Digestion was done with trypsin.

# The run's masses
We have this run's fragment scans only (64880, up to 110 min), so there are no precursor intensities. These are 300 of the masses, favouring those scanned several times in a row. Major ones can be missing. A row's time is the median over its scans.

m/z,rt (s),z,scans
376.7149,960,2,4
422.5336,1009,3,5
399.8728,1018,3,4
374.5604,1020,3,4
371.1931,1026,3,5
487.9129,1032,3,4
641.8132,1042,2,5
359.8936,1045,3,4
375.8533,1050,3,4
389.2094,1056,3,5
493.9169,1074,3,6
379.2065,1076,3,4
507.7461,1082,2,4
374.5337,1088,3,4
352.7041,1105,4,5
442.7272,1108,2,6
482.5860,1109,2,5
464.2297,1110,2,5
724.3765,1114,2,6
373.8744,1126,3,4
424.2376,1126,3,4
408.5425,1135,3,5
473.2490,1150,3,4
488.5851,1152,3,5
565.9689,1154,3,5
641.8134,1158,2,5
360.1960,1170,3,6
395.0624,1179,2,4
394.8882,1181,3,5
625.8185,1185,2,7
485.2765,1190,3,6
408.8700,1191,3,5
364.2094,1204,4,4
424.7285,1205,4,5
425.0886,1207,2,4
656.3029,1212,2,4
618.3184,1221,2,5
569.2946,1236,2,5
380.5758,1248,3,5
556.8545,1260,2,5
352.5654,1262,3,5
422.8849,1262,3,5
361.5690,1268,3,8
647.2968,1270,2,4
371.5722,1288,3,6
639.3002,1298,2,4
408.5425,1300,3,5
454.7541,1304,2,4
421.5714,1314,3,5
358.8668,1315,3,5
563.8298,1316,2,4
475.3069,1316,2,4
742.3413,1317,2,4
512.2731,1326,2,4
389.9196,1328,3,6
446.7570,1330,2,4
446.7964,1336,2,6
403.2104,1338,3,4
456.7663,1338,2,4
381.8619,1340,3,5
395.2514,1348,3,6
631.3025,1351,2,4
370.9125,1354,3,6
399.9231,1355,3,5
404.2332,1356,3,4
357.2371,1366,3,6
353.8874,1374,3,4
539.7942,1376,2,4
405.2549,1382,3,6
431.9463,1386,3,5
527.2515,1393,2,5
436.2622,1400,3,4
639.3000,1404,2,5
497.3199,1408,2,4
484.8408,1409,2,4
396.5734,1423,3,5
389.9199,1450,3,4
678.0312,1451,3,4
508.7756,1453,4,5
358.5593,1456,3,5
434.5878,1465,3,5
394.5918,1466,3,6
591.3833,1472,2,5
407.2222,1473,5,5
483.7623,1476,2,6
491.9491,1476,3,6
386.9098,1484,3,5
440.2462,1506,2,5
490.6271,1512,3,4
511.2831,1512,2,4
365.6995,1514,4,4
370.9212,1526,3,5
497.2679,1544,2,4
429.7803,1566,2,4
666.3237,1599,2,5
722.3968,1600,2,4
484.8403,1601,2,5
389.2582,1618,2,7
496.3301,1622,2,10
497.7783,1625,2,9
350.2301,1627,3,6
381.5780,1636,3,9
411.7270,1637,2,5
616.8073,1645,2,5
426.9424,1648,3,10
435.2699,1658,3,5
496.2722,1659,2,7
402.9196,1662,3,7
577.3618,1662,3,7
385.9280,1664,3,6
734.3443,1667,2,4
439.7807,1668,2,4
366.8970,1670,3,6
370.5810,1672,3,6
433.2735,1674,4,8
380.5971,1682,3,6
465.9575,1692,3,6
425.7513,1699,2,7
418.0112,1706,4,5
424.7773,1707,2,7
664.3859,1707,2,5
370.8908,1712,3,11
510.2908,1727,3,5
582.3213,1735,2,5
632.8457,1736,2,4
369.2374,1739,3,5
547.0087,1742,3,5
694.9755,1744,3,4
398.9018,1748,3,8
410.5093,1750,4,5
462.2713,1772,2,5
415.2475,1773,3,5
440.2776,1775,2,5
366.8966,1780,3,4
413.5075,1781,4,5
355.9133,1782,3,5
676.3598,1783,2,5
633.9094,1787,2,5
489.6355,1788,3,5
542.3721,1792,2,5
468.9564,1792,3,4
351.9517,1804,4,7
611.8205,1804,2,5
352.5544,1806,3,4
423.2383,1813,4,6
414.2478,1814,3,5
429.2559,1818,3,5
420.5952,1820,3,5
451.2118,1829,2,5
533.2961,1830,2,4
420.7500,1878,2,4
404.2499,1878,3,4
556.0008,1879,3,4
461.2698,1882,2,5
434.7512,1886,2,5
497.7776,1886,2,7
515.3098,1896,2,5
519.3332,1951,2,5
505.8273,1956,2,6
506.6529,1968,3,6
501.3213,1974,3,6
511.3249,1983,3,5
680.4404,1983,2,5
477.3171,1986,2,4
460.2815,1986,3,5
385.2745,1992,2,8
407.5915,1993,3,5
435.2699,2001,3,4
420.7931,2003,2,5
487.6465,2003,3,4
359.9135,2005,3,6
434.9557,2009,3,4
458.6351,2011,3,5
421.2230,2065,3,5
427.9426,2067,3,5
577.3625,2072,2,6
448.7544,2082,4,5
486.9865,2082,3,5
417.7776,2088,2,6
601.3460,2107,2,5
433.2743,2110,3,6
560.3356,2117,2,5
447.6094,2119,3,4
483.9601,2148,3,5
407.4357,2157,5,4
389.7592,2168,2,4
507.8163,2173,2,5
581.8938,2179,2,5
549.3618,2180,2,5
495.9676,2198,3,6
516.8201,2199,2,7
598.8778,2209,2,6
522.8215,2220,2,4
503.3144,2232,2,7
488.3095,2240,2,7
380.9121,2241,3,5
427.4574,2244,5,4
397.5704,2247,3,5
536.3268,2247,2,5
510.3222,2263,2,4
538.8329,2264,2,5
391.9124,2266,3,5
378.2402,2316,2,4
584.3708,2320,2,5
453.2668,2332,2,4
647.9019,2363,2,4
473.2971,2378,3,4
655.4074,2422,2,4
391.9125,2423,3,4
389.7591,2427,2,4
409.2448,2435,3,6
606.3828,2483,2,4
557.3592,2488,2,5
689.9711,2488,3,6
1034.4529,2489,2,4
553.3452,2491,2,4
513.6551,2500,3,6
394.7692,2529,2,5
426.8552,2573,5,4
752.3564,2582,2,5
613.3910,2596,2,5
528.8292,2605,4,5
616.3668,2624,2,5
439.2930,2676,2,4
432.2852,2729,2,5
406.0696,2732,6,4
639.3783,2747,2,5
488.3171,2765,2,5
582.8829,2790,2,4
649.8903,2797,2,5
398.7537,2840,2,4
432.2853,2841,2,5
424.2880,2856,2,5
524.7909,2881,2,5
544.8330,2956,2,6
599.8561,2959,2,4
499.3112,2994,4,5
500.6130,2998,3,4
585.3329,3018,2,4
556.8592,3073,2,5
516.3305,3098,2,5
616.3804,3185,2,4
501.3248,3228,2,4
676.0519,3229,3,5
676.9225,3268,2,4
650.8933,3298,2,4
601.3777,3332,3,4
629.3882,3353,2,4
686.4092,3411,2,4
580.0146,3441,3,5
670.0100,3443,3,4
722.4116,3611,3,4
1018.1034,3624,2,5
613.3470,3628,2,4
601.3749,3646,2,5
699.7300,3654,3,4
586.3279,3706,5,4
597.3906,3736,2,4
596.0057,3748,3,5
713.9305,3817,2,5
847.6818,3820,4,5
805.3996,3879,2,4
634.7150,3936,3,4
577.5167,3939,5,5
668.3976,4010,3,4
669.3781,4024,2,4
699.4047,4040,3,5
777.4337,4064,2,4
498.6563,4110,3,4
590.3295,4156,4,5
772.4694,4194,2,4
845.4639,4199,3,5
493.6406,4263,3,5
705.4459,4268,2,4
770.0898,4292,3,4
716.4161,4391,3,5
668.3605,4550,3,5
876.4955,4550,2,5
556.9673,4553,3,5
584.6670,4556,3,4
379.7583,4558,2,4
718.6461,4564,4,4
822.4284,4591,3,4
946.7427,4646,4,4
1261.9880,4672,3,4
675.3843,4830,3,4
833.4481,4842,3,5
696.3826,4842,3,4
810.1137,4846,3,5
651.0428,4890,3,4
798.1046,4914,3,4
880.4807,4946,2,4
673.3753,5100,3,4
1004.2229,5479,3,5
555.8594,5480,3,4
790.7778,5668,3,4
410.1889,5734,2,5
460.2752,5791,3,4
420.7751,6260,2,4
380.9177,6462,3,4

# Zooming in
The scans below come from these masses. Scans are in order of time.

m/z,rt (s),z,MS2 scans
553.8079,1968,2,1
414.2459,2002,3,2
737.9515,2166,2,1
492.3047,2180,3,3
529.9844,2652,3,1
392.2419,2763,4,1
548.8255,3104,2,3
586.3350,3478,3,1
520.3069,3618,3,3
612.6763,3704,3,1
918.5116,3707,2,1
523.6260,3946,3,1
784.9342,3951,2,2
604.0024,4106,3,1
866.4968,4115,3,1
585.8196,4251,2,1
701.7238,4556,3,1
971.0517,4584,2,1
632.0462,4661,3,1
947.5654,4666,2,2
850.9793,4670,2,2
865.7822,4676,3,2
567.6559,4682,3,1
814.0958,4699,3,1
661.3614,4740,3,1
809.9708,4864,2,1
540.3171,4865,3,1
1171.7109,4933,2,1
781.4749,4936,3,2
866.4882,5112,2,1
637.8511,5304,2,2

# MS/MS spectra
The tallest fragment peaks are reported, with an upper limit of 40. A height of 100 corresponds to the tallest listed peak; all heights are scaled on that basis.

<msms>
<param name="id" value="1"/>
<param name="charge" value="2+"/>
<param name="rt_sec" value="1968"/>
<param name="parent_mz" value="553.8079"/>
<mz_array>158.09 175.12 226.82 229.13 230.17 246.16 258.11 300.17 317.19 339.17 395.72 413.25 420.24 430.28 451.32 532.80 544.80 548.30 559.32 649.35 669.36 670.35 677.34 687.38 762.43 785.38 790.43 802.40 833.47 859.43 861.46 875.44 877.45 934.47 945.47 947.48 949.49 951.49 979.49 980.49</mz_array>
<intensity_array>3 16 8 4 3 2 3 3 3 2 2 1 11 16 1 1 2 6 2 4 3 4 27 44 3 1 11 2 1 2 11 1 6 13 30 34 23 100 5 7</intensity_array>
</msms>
Sequence: (tmtpro)-DQELAAR [65%]; (tmtpro)-DQEIAAR [35%]
I/L variants: identical fragment masses.
Annotated peaks, taking the likeliest candidate: y1 = 175.12, y2 = 246.16, y3 = 317.19, y4 = 430.28, y5 = 559.32, y6 = 687.38, b1 = 420.24, b2 = 548.30, b3 = 677.34, b4 = 790.43, b5 = 861.46, y1-NH3 = 158.09, y2-NH3 = 229.13, y3-NH3 = 300.17, y4-NH3 = 413.25, y6-H2O = 669.36, y6-NH3 = 670.35, a3 = 649.35, a4 = 762.43, a5 = 833.47, precursor-H2O++ = 544.80, QE internal = 258.11

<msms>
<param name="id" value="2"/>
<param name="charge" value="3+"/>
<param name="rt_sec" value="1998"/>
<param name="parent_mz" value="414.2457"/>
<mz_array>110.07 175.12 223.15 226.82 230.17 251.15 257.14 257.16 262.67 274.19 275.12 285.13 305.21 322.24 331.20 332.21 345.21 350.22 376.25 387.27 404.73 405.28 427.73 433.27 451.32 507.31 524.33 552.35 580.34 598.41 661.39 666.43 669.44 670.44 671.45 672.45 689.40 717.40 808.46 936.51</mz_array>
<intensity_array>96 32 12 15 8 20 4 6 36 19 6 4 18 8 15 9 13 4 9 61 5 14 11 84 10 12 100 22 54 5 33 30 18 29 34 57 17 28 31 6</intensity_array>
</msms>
Sequence: (tmtpro)-QFHHLVR [99%]
Annotated peaks: y1 = 175.12, y2 = 274.19, y3 = 387.27, y4 = 524.33, y4++ = 262.67, y5 = 661.39, y5++ = 331.20, y6 = 808.46, y6++ = 404.73, b1 = 433.27, b2 = 580.34, b3 = 717.40, b4++ = 427.73, y2-NH3 = 257.16, y4-NH3 = 507.31, a1 = 405.28, a2 = 552.35, a3 = 689.40, HL-CO internal = 223.15, HL internal = 251.15, FH-CO internal = 257.14, HH internal = 275.12, FH internal = 285.13, HLV internal = 350.22, imm. H = 110.07, intact tag = 305.21

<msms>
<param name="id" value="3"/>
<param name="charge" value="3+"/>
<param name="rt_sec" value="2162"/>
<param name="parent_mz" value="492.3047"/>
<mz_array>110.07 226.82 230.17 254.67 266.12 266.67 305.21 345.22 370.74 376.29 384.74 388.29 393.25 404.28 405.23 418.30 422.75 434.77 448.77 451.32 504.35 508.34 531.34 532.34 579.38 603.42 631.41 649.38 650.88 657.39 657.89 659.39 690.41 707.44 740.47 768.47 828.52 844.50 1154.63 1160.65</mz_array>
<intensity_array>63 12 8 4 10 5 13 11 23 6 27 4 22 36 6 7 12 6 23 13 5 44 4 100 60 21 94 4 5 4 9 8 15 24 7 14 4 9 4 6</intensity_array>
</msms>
Sequence: (tmtpro)-VQVHQAGK(tmtpro) [99%]
Annotated peaks: y1 = 451.32, y2 = 508.34, y2++ = 254.67, y3 = 579.38, y4 = 707.44, y5 = 844.50, y5++ = 422.75, b1 = 404.28, b2 = 532.34, b3 = 631.41, b4 = 768.47, b4++ = 384.74, b5++ = 448.77, y4-NH3 = 690.41, a1 = 376.29, a2 = 504.35, a3 = 603.42, a4 = 740.47, HQ internal = 266.12, imm. H = 110.07, intact tag = 305.21

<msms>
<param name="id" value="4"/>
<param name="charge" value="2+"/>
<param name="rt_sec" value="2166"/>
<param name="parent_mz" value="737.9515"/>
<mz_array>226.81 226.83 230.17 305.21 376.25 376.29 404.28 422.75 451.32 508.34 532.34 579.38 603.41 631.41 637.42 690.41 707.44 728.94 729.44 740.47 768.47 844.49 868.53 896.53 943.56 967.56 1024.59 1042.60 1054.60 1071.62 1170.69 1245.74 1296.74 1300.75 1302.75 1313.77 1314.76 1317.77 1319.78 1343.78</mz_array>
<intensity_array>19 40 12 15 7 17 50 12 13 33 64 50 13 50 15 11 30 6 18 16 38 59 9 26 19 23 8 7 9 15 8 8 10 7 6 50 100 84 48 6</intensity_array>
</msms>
Same neutral mass as scan 3, in a different charge state and at about the same time. The peaks in common include that scan's b3, b4, y1, y2, y3, y4, y5 and y5++.
Sequence: (tmtpro)-VQVHQAGK(tmtpro) [99%]
Annotated peaks: y1 = 451.32, y2 = 508.34, y3 = 579.38, y4 = 707.44, y5 = 844.49, y5++ = 422.75, y6 = 943.56, y7 = 1071.62, b1 = 404.28, b2 = 532.34, b3 = 631.41, b4 = 768.47, b5 = 896.53, b6 = 967.56, b7 = 1024.59, y4-NH3 = 690.41, y7-NH3 = 1054.60, a1 = 376.29, a3 = 603.41, a4 = 740.47, a5 = 868.53, precursor-H2O++ = 728.94, precursor-NH3++ = 729.44, intact tag = 305.21

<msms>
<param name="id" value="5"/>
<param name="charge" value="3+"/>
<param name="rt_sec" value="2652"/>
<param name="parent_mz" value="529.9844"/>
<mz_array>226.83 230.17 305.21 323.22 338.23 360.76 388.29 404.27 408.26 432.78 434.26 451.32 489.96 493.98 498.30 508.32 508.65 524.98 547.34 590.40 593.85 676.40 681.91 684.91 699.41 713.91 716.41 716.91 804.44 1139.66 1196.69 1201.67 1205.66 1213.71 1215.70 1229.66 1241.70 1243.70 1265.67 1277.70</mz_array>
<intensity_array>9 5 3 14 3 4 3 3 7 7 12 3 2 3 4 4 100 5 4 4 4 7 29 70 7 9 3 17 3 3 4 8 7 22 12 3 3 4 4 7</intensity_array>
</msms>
Sequence: (tmtpro)-EISM(ox)SIK(tmtpro)R [90%]
Annotated peaks: y3++ = 360.76, y4++ = 404.27, b1 = 434.26, b2 = 547.34, y2-NH3 = 590.40, b5-CH4SO = 804.44, precursor-CH4SO+++ = 508.65, intact tag = 305.21

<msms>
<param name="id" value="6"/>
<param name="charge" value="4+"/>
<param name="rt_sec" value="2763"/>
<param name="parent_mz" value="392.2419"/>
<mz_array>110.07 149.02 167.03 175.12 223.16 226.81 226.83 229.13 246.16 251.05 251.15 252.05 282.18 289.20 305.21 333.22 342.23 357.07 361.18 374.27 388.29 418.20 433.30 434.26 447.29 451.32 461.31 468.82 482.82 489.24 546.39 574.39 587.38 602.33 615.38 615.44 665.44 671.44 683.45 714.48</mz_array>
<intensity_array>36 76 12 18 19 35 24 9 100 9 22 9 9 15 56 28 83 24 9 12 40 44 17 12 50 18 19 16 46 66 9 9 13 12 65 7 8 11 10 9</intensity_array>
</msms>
Sequence: HLK(tmtpro)PIALAGDAR [99%]
Annotated peaks: y1 = 175.12, y2 = 246.16, y3 = 361.18, y4 = 418.20, y5 = 489.24, y6 = 602.33, b2 = 251.15, b3 = 683.45, b3++ = 342.23, b5++ = 447.29, b6++ = 482.82, y2-NH3 = 229.13, b3-H2O = 665.44, b3-H2O++ = 333.22, a2 = 223.16, PIA internal = 282.18, LK(tmtpro) internal = 546.39, K(tmtpro)PIA internal = 714.48, imm. H = 110.07, intact tag = 305.21

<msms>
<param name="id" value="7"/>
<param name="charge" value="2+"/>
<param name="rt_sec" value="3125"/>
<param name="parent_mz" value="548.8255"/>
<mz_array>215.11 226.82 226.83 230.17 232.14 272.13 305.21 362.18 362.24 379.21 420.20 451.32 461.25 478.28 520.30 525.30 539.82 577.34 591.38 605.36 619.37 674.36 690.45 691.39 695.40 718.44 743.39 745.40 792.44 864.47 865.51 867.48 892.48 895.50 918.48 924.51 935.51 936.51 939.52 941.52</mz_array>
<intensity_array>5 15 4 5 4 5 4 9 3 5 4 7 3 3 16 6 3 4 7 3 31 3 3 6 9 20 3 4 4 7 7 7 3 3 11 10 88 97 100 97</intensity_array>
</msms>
Sequence: (tmtpro)-TNVVFGR [99%]
Annotated peaks: y2 = 232.14, y3 = 379.21, y4 = 478.28, y5 = 577.34, y6 = 691.39, b2 = 520.30, b3 = 619.37, b4 = 718.44, b5 = 865.51, y2-NH3 = 215.11, y3-NH3 = 362.18, y4-NH3 = 461.25, y6-NH3 = 674.36, a3 = 591.38, a4 = 690.45, precursor-H2O++ = 539.82, intact tag = 305.21

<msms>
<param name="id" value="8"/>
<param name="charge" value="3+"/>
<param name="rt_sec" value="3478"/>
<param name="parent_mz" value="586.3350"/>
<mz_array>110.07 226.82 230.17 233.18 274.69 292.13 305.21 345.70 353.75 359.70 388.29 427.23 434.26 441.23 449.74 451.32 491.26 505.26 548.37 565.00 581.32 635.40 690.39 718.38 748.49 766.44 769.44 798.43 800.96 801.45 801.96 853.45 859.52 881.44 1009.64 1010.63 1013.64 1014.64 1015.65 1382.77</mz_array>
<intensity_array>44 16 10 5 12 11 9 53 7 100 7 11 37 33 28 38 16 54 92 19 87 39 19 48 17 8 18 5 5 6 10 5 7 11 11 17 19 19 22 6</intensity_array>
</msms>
Sequence: (tmtpro)-EFHYQLSPK(tmtpro) [99%]
Annotated peaks: y1 = 451.32, y2 = 548.37, y2++ = 274.69, y3 = 635.40, y4 = 748.49, b1 = 434.26, b2 = 581.32, b3 = 718.38, b3++ = 359.70, b4 = 881.44, b4++ = 441.23, b5++ = 505.26, y5-NH3 = 859.52, a3 = 690.39, a4 = 853.45, YQ internal = 292.13, imm. H = 110.07, intact tag = 305.21

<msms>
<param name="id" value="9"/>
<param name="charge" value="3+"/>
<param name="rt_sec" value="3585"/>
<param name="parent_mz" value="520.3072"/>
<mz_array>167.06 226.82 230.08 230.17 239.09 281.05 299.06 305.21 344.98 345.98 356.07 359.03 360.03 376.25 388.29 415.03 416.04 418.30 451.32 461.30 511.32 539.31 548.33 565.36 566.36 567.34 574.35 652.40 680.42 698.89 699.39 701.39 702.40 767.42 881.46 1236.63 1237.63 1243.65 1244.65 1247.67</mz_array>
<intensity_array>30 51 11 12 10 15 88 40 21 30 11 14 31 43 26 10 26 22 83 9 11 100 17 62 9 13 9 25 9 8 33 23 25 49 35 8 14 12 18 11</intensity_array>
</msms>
Sequence: (tmtpro)-AYIDNLNK(tmtpro) [80%]; (tmtpro)-AYLDNLNK(tmtpro) [15%]
I/L variants: identical fragment masses.
Annotated peaks, taking the likeliest candidate: y1 = 451.32, y2 = 565.36, b1 = 376.25, b2 = 539.31, b3 = 652.40, b4 = 767.42, b5 = 881.46, y2-NH3 = 548.33, a2 = 511.32, intact tag = 305.21

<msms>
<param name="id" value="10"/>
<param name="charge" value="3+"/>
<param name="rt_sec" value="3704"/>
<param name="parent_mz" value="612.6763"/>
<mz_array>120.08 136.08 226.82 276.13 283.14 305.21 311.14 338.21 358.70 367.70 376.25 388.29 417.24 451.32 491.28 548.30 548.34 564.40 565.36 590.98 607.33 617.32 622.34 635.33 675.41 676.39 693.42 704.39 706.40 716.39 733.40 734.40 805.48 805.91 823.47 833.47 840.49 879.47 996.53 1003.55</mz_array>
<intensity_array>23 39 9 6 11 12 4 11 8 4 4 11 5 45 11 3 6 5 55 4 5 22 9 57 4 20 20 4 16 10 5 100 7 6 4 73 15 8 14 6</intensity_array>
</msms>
Sequence: (tmtpro)-ADGSVVYFQNK(tmtpro) [99%]
Annotated peaks: y1 = 451.32, y2 = 565.36, y3 = 693.42, y4 = 840.49, y5 = 1003.55, b1 = 376.25, b2 = 491.28, b3 = 548.30, b4 = 635.33, b5 = 734.40, b6 = 833.47, b7 = 996.53, y3-H2O = 675.41, y3-NH3 = 676.39, y4-NH3 = 823.47, b4-H2O = 617.32, b5-H2O = 716.39, a4 = 607.33, a5 = 706.40, a6 = 805.48, FQ internal = 276.13, YF-CO internal = 283.14, YF internal = 311.14, imm. F = 120.08, imm. Y = 136.08, intact tag = 305.21

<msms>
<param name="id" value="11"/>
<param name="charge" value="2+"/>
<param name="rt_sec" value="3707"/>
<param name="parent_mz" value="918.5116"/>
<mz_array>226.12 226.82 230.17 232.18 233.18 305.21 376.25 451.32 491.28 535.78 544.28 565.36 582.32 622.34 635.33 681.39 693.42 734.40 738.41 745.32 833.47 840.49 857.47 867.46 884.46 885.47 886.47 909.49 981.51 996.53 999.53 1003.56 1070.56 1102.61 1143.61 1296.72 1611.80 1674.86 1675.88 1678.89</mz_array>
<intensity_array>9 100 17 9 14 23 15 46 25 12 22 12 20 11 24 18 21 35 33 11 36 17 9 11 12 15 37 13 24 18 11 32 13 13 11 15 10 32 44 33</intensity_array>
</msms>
The same neutral mass as scan 10, at another charge and at about the same time. Recurring here: scan 10's b5, b6, b7, y1, y2, y3, y4 and y5.
Sequence: (tmtpro)-ADGSVVYFQNK(tmtpro) [99%]
Annotated peaks: y1 = 451.32, y2 = 565.36, y3 = 693.42, y4 = 840.49, y5 = 1003.56, y6 = 1102.61, b1 = 376.25, b2 = 491.28, b4 = 635.33, b5 = 734.40, b6 = 833.47, b7 = 996.53, b8 = 1143.61, precursor-H2O++ = 909.49, intact tag = 305.21

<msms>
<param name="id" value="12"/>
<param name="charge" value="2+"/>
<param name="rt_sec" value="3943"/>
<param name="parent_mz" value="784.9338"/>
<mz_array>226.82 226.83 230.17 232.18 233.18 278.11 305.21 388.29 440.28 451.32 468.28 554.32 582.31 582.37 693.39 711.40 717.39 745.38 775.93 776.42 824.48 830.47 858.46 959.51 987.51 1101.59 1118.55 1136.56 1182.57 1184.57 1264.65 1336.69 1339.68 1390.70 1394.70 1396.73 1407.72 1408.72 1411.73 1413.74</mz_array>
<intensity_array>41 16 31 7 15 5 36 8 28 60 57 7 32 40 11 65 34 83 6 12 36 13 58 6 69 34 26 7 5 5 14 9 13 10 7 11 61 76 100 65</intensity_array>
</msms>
Sequence: (tmtpro)-YNYIEMK(tmtpro) [99%]
Annotated peaks: y1 = 451.32, y3 = 711.40, y4 = 824.48, y6 = 1101.59, b1 = 468.28, b3 = 745.38, b4 = 858.46, b5 = 987.51, b6 = 1118.55, y3-H2O = 693.39, a1 = 440.28, a2 = 554.32, a3 = 717.39, a4 = 830.47, a5 = 959.51, precursor-H2O++ = 775.93, precursor-NH3++ = 776.42, NY internal = 278.11, intact tag = 305.21

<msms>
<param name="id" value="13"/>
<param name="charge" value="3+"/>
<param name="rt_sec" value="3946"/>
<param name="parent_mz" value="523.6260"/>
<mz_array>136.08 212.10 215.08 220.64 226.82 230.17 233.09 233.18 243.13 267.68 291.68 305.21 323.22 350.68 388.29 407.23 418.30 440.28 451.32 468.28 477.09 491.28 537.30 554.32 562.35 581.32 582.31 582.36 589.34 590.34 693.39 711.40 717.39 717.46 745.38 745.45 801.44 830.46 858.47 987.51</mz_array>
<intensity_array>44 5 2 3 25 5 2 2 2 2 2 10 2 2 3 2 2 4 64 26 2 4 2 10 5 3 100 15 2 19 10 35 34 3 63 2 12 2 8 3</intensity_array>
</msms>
Same neutral mass as scan 12, at another charge and at about the same time. Recurring here: that scan's b1, b3, b4, b5, y1 and y3.
Sequence: (tmtpro)-YNYIEMK(tmtpro) [99%]
Annotated peaks: y1 = 451.32, y2 = 582.36, y2++ = 291.68, y3 = 711.40, b1 = 468.28, b2 = 582.31, b3 = 745.38, b4 = 858.47, b5 = 987.51, y3-H2O = 693.39, a1 = 440.28, a2 = 554.32, a3 = 717.39, a4 = 830.46, IE internal = 243.13, imm. Y = 136.08, intact tag = 305.21

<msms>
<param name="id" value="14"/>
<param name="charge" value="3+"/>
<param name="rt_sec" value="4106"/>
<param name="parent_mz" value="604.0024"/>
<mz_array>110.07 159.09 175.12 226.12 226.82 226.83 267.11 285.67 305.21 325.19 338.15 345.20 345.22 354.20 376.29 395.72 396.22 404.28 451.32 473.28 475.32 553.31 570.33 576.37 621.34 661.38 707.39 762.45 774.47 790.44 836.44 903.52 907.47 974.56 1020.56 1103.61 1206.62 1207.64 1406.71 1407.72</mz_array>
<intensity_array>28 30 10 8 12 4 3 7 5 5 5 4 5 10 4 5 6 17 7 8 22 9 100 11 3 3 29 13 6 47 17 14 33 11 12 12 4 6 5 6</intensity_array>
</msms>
Sequence: (tmtpro)-VAEWLAEHPQVAR [99%]
Annotated peaks: y1 = 175.12, y3 = 345.22, y4 = 473.28, y5 = 570.33, y5++ = 285.67, y6 = 707.39, y6++ = 354.20, y7 = 836.44, y8 = 907.47, y9 = 1020.56, y12 = 1406.71, b1 = 404.28, b2 = 475.32, b4 = 790.44, b5 = 903.52, b6 = 974.56, b7 = 1103.61, y5-NH3 = 553.31, a1 = 376.29, a3 = 576.37, a4 = 762.45, PQ internal = 226.12, EH internal = 267.11, PQV internal = 325.19, AEH internal = 338.15, PQVA internal = 396.22, imm. H = 110.07, imm. W = 159.09, intact tag = 305.21, y12 isotope = 1407.72

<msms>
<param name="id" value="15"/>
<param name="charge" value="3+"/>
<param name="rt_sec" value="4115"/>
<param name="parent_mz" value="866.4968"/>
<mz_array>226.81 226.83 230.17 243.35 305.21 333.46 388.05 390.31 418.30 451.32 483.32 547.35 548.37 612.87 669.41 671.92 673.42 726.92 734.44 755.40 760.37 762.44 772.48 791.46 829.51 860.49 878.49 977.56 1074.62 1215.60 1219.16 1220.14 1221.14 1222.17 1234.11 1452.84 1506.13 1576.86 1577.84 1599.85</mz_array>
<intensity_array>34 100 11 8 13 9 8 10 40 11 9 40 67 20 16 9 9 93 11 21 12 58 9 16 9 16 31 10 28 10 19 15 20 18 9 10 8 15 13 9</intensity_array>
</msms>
Sequence: (tmtpro)-AK(tmtpro)GIDMLDAPVSGGEPK(tmtpro) [99%]
Annotated peaks: y1 = 451.32, y2 = 548.37, y4 = 734.44, y5 = 791.46, y6 = 878.49, y7 = 977.56, y8 = 1074.62, b5++ = 547.35, b6++ = 612.87, b7++ = 669.41, b8 = 1452.84, b8++ = 726.92, b9++ = 762.44, intact tag = 305.21

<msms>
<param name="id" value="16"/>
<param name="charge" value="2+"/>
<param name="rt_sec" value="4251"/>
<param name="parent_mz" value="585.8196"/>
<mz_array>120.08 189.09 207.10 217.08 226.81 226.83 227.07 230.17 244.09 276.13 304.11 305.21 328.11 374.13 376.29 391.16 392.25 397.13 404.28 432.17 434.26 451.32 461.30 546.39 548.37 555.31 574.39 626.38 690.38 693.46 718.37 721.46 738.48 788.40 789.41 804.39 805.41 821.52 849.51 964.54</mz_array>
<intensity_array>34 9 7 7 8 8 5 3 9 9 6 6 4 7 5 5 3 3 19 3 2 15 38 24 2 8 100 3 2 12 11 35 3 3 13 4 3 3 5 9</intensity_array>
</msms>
Sequence: (tmtpro)-VGLFQDTS [99%]
Annotated peaks: y2 = 207.10, b1 = 404.28, b2 = 461.30, b3 = 574.39, b4 = 721.46, b5 = 849.51, b6 = 964.54, y2-H2O = 189.09, y3-H2O = 304.11, y4-H2O = 432.17, a1 = 376.29, a3 = 546.39, a4 = 693.46, a5 = 821.52, DT internal = 217.08, QD internal = 244.09, FQ internal = 276.13, FQD internal = 391.16, imm. F = 120.08, intact tag = 305.21

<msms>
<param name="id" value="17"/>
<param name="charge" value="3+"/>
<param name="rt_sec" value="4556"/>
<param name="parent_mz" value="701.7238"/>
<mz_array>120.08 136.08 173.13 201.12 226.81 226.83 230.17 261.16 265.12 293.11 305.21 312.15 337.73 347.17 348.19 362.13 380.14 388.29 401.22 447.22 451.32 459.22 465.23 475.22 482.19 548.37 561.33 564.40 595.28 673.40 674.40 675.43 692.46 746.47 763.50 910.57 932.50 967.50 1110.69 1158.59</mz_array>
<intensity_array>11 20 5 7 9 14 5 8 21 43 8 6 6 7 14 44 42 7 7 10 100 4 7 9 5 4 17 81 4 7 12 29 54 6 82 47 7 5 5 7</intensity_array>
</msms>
Sequence: (tmtpro)-QQLIASPEGAMGSLQLR [90%]
Annotated peaks: y6 = 673.40, y9 = 932.50, y11 = 1158.59, b2 = 561.33, b3 = 674.40, intact tag = 305.21

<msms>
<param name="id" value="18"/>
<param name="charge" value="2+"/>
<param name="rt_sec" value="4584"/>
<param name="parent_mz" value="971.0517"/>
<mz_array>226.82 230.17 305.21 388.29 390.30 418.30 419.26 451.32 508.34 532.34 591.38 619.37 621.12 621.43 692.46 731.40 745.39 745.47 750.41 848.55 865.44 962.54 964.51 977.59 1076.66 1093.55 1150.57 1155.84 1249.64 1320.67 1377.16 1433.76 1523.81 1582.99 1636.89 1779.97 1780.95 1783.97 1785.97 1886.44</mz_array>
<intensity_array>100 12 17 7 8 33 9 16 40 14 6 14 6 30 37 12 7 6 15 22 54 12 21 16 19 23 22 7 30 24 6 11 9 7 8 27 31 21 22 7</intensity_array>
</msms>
Sequence: (tmtpro)-LNSMDVEGVALGK(tmtpro) [99%]
Annotated peaks: y1 = 451.32, y2 = 508.34, y3 = 621.43, y4 = 692.46, y6 = 848.55, y7 = 977.59, y8 = 1076.66, y12 = 1523.81, b1 = 418.30, b2 = 532.34, b3 = 619.37, b4 = 750.41, b5 = 865.44, b6 = 964.51, b7 = 1093.55, b8 = 1150.57, b9 = 1249.64, b10 = 1320.67, b11 = 1433.76, a1 = 390.30, precursor-NH3++ = 962.54, intact tag = 305.21

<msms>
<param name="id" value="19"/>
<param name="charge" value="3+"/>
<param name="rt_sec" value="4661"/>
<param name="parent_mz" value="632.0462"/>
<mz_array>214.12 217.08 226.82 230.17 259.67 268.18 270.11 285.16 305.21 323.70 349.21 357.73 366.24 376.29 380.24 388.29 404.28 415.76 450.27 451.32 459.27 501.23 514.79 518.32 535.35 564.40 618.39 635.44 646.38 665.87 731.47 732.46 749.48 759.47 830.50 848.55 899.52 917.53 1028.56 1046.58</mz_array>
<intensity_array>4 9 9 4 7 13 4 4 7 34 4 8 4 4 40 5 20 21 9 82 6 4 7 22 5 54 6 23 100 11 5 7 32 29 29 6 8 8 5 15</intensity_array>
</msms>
Sequence: (tmtpro)-VNQLASEVNALK(tmtpro) [99%]
Annotated peaks: y1 = 451.32, y2 = 564.40, y3 = 635.44, y4 = 749.48, y5 = 848.55, b1 = 404.28, b2 = 518.32, b3 = 646.38, b4 = 759.47, b5 = 830.50, b6 = 917.53, b7 = 1046.58, y4-H2O = 731.47, y4-NH3 = 732.46, b6-H2O = 899.52, b7-H2O = 1028.56, a1 = 376.29, a3 = 618.39, VN internal = 214.12, SE internal = 217.08, VNA internal = 285.16, intact tag = 305.21

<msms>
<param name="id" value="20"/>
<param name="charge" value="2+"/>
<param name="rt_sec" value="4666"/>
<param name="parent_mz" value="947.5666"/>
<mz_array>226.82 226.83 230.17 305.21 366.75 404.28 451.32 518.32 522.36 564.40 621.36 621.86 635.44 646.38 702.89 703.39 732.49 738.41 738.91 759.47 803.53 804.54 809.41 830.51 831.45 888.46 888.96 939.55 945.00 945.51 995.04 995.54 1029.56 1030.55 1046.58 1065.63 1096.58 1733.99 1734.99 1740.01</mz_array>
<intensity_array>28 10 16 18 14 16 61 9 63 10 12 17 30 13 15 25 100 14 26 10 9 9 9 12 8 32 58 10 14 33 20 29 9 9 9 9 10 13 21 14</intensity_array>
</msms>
Same neutral mass as scan 19, in a different charge state and at about the same time. Recurring here: scan 19's b2, b3, b4, b5, b7, y1, y2 and y3.
Sequence: (tmtpro)-VNQLASEVNALK(tmtpro) [99%]
Annotated peaks: y1 = 451.32, y2 = 564.40, y3 = 635.44, b1 = 404.28, b2 = 518.32, b3 = 646.38, b4 = 759.47, b5 = 830.51, b7 = 1046.58, b7-NH3 = 1029.56, intact tag = 305.21, b7-NH3 isotope = 1030.55

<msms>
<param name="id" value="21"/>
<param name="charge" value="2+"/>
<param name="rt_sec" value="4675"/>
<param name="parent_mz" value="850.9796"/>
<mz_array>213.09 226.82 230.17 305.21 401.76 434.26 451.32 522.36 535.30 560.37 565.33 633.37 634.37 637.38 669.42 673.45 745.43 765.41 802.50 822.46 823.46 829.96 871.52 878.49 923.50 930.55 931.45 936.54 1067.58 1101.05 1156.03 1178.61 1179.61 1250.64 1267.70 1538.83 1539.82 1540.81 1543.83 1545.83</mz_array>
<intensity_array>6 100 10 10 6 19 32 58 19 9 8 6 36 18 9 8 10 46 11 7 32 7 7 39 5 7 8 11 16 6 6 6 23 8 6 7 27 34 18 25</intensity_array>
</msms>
Sequence: (tmtpro)-ETVMLWDAK(tmtpro) [99%]
Annotated peaks: y1 = 451.32, y2 = 522.36, y3 = 637.38, y4 = 823.46, y5 = 936.54, y6 = 1067.58, y8 = 1267.70, b1 = 434.26, b2 = 535.30, b3 = 634.37, b4 = 765.41, b5 = 878.49, b7 = 1179.61, b8 = 1250.64, intact tag = 305.21

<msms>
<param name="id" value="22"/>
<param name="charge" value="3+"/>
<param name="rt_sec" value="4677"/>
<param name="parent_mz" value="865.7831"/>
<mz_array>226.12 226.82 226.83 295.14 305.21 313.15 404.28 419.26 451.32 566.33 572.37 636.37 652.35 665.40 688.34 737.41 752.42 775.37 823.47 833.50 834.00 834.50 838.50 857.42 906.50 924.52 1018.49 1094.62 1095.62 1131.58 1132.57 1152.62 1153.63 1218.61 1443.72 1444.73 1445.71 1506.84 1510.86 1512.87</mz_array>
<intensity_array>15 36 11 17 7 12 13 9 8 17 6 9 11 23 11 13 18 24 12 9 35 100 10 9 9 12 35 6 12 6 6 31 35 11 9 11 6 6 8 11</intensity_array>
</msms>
Sequence: (tmtpro)-NFVSATLDPQSLGSVSGNINDR [99%]
Annotated peaks: y6 = 688.34, y7 = 775.37, y10 = 1018.49, y11 = 1131.58, y12 = 1218.61, y14 = 1443.72, b1 = 419.26, b2 = 566.33, b3 = 665.40, b4 = 752.42, b5 = 823.47, b6 = 924.52, b8 = 1152.62, y8-NH3 = 857.42, b6-H2O = 906.50, PQS-H2O internal = 295.14, PQS internal = 313.15, intact tag = 305.21, b8 isotope = 1153.63, y14 isotope = 1444.73

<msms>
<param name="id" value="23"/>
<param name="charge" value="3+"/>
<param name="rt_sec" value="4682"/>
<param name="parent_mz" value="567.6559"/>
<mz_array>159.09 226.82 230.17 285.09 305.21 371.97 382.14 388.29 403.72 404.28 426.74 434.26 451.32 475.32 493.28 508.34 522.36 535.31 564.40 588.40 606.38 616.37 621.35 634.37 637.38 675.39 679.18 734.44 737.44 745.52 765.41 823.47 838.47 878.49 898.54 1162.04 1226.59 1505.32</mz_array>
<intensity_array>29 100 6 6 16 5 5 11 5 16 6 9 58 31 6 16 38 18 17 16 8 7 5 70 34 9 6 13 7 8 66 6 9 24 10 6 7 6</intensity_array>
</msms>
Same neutral mass as scan 21, in a different charge state and at about the same time. Shared peaks include scan 21's b2, b3, b4, b5, y1, y2, y3 and y4.
Sequence: (tmtpro)-ETVMLWDAK(tmtpro) [99%]
Annotated peaks: y1 = 451.32, y2 = 522.36, y3 = 637.38, y4 = 823.47, b1 = 434.26, b2 = 535.31, b3 = 634.37, b4 = 765.41, b5 = 878.49, y4-NH3++ = 403.72, b3-H2O = 616.37, a3 = 606.38, imm. W = 159.09, intact tag = 305.21

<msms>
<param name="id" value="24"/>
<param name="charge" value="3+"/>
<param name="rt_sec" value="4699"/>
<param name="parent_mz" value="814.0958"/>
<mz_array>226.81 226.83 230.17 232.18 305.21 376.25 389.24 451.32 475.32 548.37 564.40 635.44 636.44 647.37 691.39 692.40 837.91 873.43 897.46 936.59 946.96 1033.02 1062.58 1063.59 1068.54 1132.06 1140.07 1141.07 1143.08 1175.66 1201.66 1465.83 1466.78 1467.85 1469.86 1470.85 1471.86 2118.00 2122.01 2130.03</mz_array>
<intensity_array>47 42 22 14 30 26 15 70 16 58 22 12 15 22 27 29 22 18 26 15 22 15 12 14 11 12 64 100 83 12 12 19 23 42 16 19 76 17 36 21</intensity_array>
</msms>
Sequence: (tmtpro)-AVGDSLEAQQYGIAFPK(tmtpro) plus a potassium ion in place of a proton (+37.956 Da), site not determined [40%]; another sequence or form [60%]
Annotated peaks: y1 = 451.32, y2 = 548.37, y6 = 936.59, y13++ = 897.46, y16++ = 1033.02, b1 = 376.25, b2 = 475.32, b4 = 647.37, intact tag = 305.21

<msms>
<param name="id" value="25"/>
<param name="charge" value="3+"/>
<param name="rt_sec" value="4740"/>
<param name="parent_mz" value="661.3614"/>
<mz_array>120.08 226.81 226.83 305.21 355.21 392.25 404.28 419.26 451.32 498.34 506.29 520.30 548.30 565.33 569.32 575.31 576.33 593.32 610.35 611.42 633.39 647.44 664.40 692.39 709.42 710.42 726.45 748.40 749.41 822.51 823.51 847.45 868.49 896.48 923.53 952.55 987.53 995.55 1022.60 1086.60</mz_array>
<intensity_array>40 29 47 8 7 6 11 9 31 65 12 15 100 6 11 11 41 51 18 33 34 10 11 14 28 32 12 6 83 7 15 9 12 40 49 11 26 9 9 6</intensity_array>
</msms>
Sequence: (tmtpro)-SNSVGFVGGM(ox)DIPLIR [99%]
Annotated peaks: y4 = 498.34, y5 = 611.42, y6 = 726.45, y9 = 987.53, y10 = 1086.60, b1 = 392.25, b2 = 506.29, b3 = 593.32, b4 = 692.39, b5 = 749.41, b6 = 896.48, b7 = 995.55, y6-NH3 = 709.42, y6-NH3++ = 355.21, y9-CH4SO = 923.53, y10-CH4SO = 1022.60, b3-H2O = 575.31, a3 = 565.33, a4 = 664.40, a6 = 868.49, imm. F = 120.08, intact tag = 305.21

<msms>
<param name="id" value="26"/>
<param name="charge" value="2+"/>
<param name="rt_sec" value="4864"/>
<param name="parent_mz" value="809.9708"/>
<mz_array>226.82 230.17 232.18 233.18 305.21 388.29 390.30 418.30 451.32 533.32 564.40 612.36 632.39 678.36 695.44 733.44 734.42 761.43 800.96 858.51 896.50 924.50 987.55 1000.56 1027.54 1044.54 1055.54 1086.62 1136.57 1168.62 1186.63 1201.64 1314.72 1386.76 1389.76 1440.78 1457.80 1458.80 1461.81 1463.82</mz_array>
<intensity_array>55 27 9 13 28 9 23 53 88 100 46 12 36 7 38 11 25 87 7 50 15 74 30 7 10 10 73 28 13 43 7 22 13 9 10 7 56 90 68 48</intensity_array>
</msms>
Sequence: (tmtpro)-LDVEYMIK(tmtpro) [99%]
Annotated peaks: y1 = 451.32, y2 = 564.40, y3 = 695.44, y4 = 858.51, y5 = 987.55, y6 = 1086.62, y7 = 1201.64, b1 = 418.30, b2 = 533.32, b3 = 632.39, b4 = 761.43, b5 = 924.50, b6 = 1055.54, b7 = 1168.62, a1 = 390.30, a4 = 733.44, a5 = 896.50, a6 = 1027.54, precursor-H2O++ = 800.96, intact tag = 305.21

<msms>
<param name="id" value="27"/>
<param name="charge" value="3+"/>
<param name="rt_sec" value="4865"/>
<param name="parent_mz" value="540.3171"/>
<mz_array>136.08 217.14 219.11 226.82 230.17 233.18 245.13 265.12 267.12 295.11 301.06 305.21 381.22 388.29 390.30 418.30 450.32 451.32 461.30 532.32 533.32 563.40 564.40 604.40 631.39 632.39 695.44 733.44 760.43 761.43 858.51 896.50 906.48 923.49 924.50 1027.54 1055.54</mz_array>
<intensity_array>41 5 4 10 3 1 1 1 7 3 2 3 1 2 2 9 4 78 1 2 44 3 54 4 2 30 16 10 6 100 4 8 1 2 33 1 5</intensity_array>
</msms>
Same neutral mass as scan 26, in a different charge state and at about the same time. Shared peaks include scan 26's b3, b4, b5, b6, y1, y2, y3 and y4.
Sequence: (tmtpro)-LDVEYMIK(tmtpro) [99%]
Annotated peaks: y1 = 451.32, y2 = 564.40, y3 = 695.44, y4 = 858.51, b1 = 418.30, b2 = 533.32, b3 = 632.39, b4 = 761.43, b5 = 924.50, b6 = 1055.54, b5-H2O = 906.48, a1 = 390.30, a3 = 604.40, a4 = 733.44, a5 = 896.50, a6 = 1027.54, MI-CO internal = 217.14, MI internal = 245.13, YM-CO internal = 267.12, YM internal = 295.11, imm. Y = 136.08, intact tag = 305.21

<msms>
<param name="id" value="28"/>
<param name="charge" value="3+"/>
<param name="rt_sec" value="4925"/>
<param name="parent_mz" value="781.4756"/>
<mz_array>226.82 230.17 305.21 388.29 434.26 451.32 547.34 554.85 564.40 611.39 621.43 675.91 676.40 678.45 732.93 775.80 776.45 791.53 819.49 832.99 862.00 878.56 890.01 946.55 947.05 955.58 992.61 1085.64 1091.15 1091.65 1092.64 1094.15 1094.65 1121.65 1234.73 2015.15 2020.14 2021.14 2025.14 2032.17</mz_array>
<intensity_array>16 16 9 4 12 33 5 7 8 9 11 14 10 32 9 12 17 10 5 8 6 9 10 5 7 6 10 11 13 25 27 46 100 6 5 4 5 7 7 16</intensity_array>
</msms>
Sequence: (tmtpro)-ELEK(tmtpro)LENSLGGIK(tmtpro) [99%]
Annotated peaks: y1 = 451.32, y2 = 564.40, y3 = 621.43, y4 = 678.45, y5 = 791.53, y6 = 878.56, y7 = 992.61, y8 = 1121.65, y9 = 1234.73, b1 = 434.26, b2 = 547.34, b4++ = 554.85, b5++ = 611.39, b6++ = 675.91, b7++ = 732.93, b8++ = 776.45, b9++ = 832.99, b11++ = 890.01, b12++ = 946.55, precursor-NH3+++ = 775.80, intact tag = 305.21, b12++ isotope = 947.05

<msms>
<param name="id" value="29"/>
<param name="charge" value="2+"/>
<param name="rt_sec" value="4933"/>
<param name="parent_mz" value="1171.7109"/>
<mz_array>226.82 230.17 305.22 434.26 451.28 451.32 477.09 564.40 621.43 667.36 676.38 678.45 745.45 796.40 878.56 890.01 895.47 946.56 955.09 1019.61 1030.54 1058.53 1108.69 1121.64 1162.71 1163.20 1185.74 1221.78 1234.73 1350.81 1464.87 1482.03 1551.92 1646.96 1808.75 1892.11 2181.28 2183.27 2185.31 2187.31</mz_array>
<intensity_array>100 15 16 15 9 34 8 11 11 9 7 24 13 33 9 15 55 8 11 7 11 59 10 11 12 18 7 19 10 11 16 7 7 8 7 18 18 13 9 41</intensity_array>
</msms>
Same neutral mass as scan 28, in a different charge state and at about the same time. Shared peaks include scan 28's b12++, y1, y2, y3, y4, y6, y8 and y9.
Sequence: (tmtpro)-ELEK(tmtpro)LENSLGGIK(tmtpro) [99%]
Annotated peaks: y1 = 451.32, y2 = 564.40, y3 = 621.43, y4 = 678.45, y6 = 878.56, y8 = 1121.64, y9 = 1234.73, y12++ = 955.09, b1 = 434.26, b3 = 676.38, b4 = 1108.69, b5 = 1221.78, b6 = 1350.81, b7 = 1464.87, b8 = 1551.92, b11++ = 890.01, b12 = 1892.11, b12++ = 946.56, b9-H2O = 1646.96, precursor-H2O++ = 1162.71, precursor-NH3++ = 1163.20, intact tag = 305.22

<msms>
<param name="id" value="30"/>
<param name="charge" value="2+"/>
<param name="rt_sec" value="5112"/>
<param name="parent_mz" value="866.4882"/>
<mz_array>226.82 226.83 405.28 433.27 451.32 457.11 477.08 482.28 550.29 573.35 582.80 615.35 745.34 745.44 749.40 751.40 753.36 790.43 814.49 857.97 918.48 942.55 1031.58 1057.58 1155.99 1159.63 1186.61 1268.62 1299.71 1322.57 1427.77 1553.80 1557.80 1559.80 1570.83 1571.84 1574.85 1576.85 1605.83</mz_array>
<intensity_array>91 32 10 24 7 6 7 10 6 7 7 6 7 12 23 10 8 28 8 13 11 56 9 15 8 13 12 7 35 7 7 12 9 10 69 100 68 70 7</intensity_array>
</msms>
Sequence: (tmtpro)-QLEDQLQWLVR [99%]
Annotated peaks: y4 = 573.35, y6 = 814.49, y7 = 942.55, y8 = 1057.58, y9 = 1186.61, y10 = 1299.71, b1 = 433.27, b4 = 790.43, b5 = 918.48, b6 = 1031.58, b7 = 1159.63, a1 = 405.28, precursor-NH3++ = 857.97

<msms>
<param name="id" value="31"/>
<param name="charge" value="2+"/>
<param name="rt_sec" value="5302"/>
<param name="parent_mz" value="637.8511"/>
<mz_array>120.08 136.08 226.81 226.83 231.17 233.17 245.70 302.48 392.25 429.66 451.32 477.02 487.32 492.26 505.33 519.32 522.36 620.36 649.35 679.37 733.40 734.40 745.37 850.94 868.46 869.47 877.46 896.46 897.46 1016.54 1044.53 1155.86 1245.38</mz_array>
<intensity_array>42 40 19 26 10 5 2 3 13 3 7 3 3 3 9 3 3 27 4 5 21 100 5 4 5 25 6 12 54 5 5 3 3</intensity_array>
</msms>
Sequence: (tmtpro)-SIDNYFLV [99%]
Annotated peaks: y2 = 231.17, b1 = 392.25, b2 = 505.33, b3 = 620.36, b4 = 734.40, b5 = 897.46, b6 = 1044.53, b2-H2O = 487.32, a5 = 869.47, a6 = 1016.54, imm. F = 120.08, imm. Y = 136.08

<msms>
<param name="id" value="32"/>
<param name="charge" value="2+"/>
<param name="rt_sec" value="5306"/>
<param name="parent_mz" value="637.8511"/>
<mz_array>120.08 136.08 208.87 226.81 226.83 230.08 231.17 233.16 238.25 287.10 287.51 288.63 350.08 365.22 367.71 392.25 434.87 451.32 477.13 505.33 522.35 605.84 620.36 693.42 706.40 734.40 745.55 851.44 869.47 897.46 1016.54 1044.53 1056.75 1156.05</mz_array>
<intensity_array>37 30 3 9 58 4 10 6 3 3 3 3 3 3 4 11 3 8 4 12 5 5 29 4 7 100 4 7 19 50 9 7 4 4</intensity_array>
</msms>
Same precursor as scan 31 and at about the same time. Shared peaks include scan 31's b1, b2, b3, b4, b5, b6 and y2.
Sequence: (tmtpro)-SIDNYFLV [99%]
Annotated peaks: y2 = 231.17, b1 = 392.25, b2 = 505.33, b3 = 620.36, b4 = 734.40, b5 = 897.46, b6 = 1044.53, a4 = 706.40, a5 = 869.47, a6 = 1016.54, DN internal = 230.08, imm. F = 120.08, imm. Y = 136.08

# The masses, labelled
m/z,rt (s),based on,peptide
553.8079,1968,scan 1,(tmtpro)-DQELAAR (I or L uncertain)
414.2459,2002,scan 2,(tmtpro)-QFHHLVR
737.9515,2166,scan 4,(tmtpro)-VQVHQAGK(tmtpro)
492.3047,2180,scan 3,(tmtpro)-VQVHQAGK(tmtpro)
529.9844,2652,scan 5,(tmtpro)-EISM(ox)SIK(tmtpro)R
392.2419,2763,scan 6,HLK(tmtpro)PIALAGDAR
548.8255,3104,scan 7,(tmtpro)-TNVVFGR
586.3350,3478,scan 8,(tmtpro)-EFHYQLSPK(tmtpro)
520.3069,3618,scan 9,(tmtpro)-AYIDNLNK(tmtpro) (I or L uncertain)
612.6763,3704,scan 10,(tmtpro)-ADGSVVYFQNK(tmtpro)
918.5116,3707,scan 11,(tmtpro)-ADGSVVYFQNK(tmtpro)
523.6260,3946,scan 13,(tmtpro)-YNYIEMK(tmtpro)
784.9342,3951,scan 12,(tmtpro)-YNYIEMK(tmtpro)
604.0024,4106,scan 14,(tmtpro)-VAEWLAEHPQVAR
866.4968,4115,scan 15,(tmtpro)-AK(tmtpro)GIDMLDAPVSGGEPK(tmtpro)
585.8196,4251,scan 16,(tmtpro)-VGLFQDTS
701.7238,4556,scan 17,(tmtpro)-QQLIASPEGAMGSLQLR
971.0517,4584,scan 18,(tmtpro)-LNSMDVEGVALGK(tmtpro)
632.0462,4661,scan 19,(tmtpro)-VNQLASEVNALK(tmtpro)
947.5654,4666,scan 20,(tmtpro)-VNQLASEVNALK(tmtpro)
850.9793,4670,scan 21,(tmtpro)-ETVMLWDAK(tmtpro)
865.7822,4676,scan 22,(tmtpro)-NFVSATLDPQSLGSVSGNINDR
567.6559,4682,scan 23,(tmtpro)-ETVMLWDAK(tmtpro)
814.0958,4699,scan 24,(tmtpro)-AVGDSLEAQQYGIAFPK(tmtpro) with a potassium ion in place of a proton (+37.956 Da); the site is not settled (only a guess)
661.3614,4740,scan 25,(tmtpro)-SNSVGFVGGM(ox)DIPLIR
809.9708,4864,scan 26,(tmtpro)-LDVEYMIK(tmtpro)
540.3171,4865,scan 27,(tmtpro)-LDVEYMIK(tmtpro)
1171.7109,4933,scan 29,(tmtpro)-ELEK(tmtpro)LENSLGGIK(tmtpro)
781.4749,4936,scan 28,(tmtpro)-ELEK(tmtpro)LENSLGGIK(tmtpro)
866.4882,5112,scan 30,(tmtpro)-QLEDQLQWLVR
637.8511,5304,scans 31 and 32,(tmtpro)-SIDNYFLV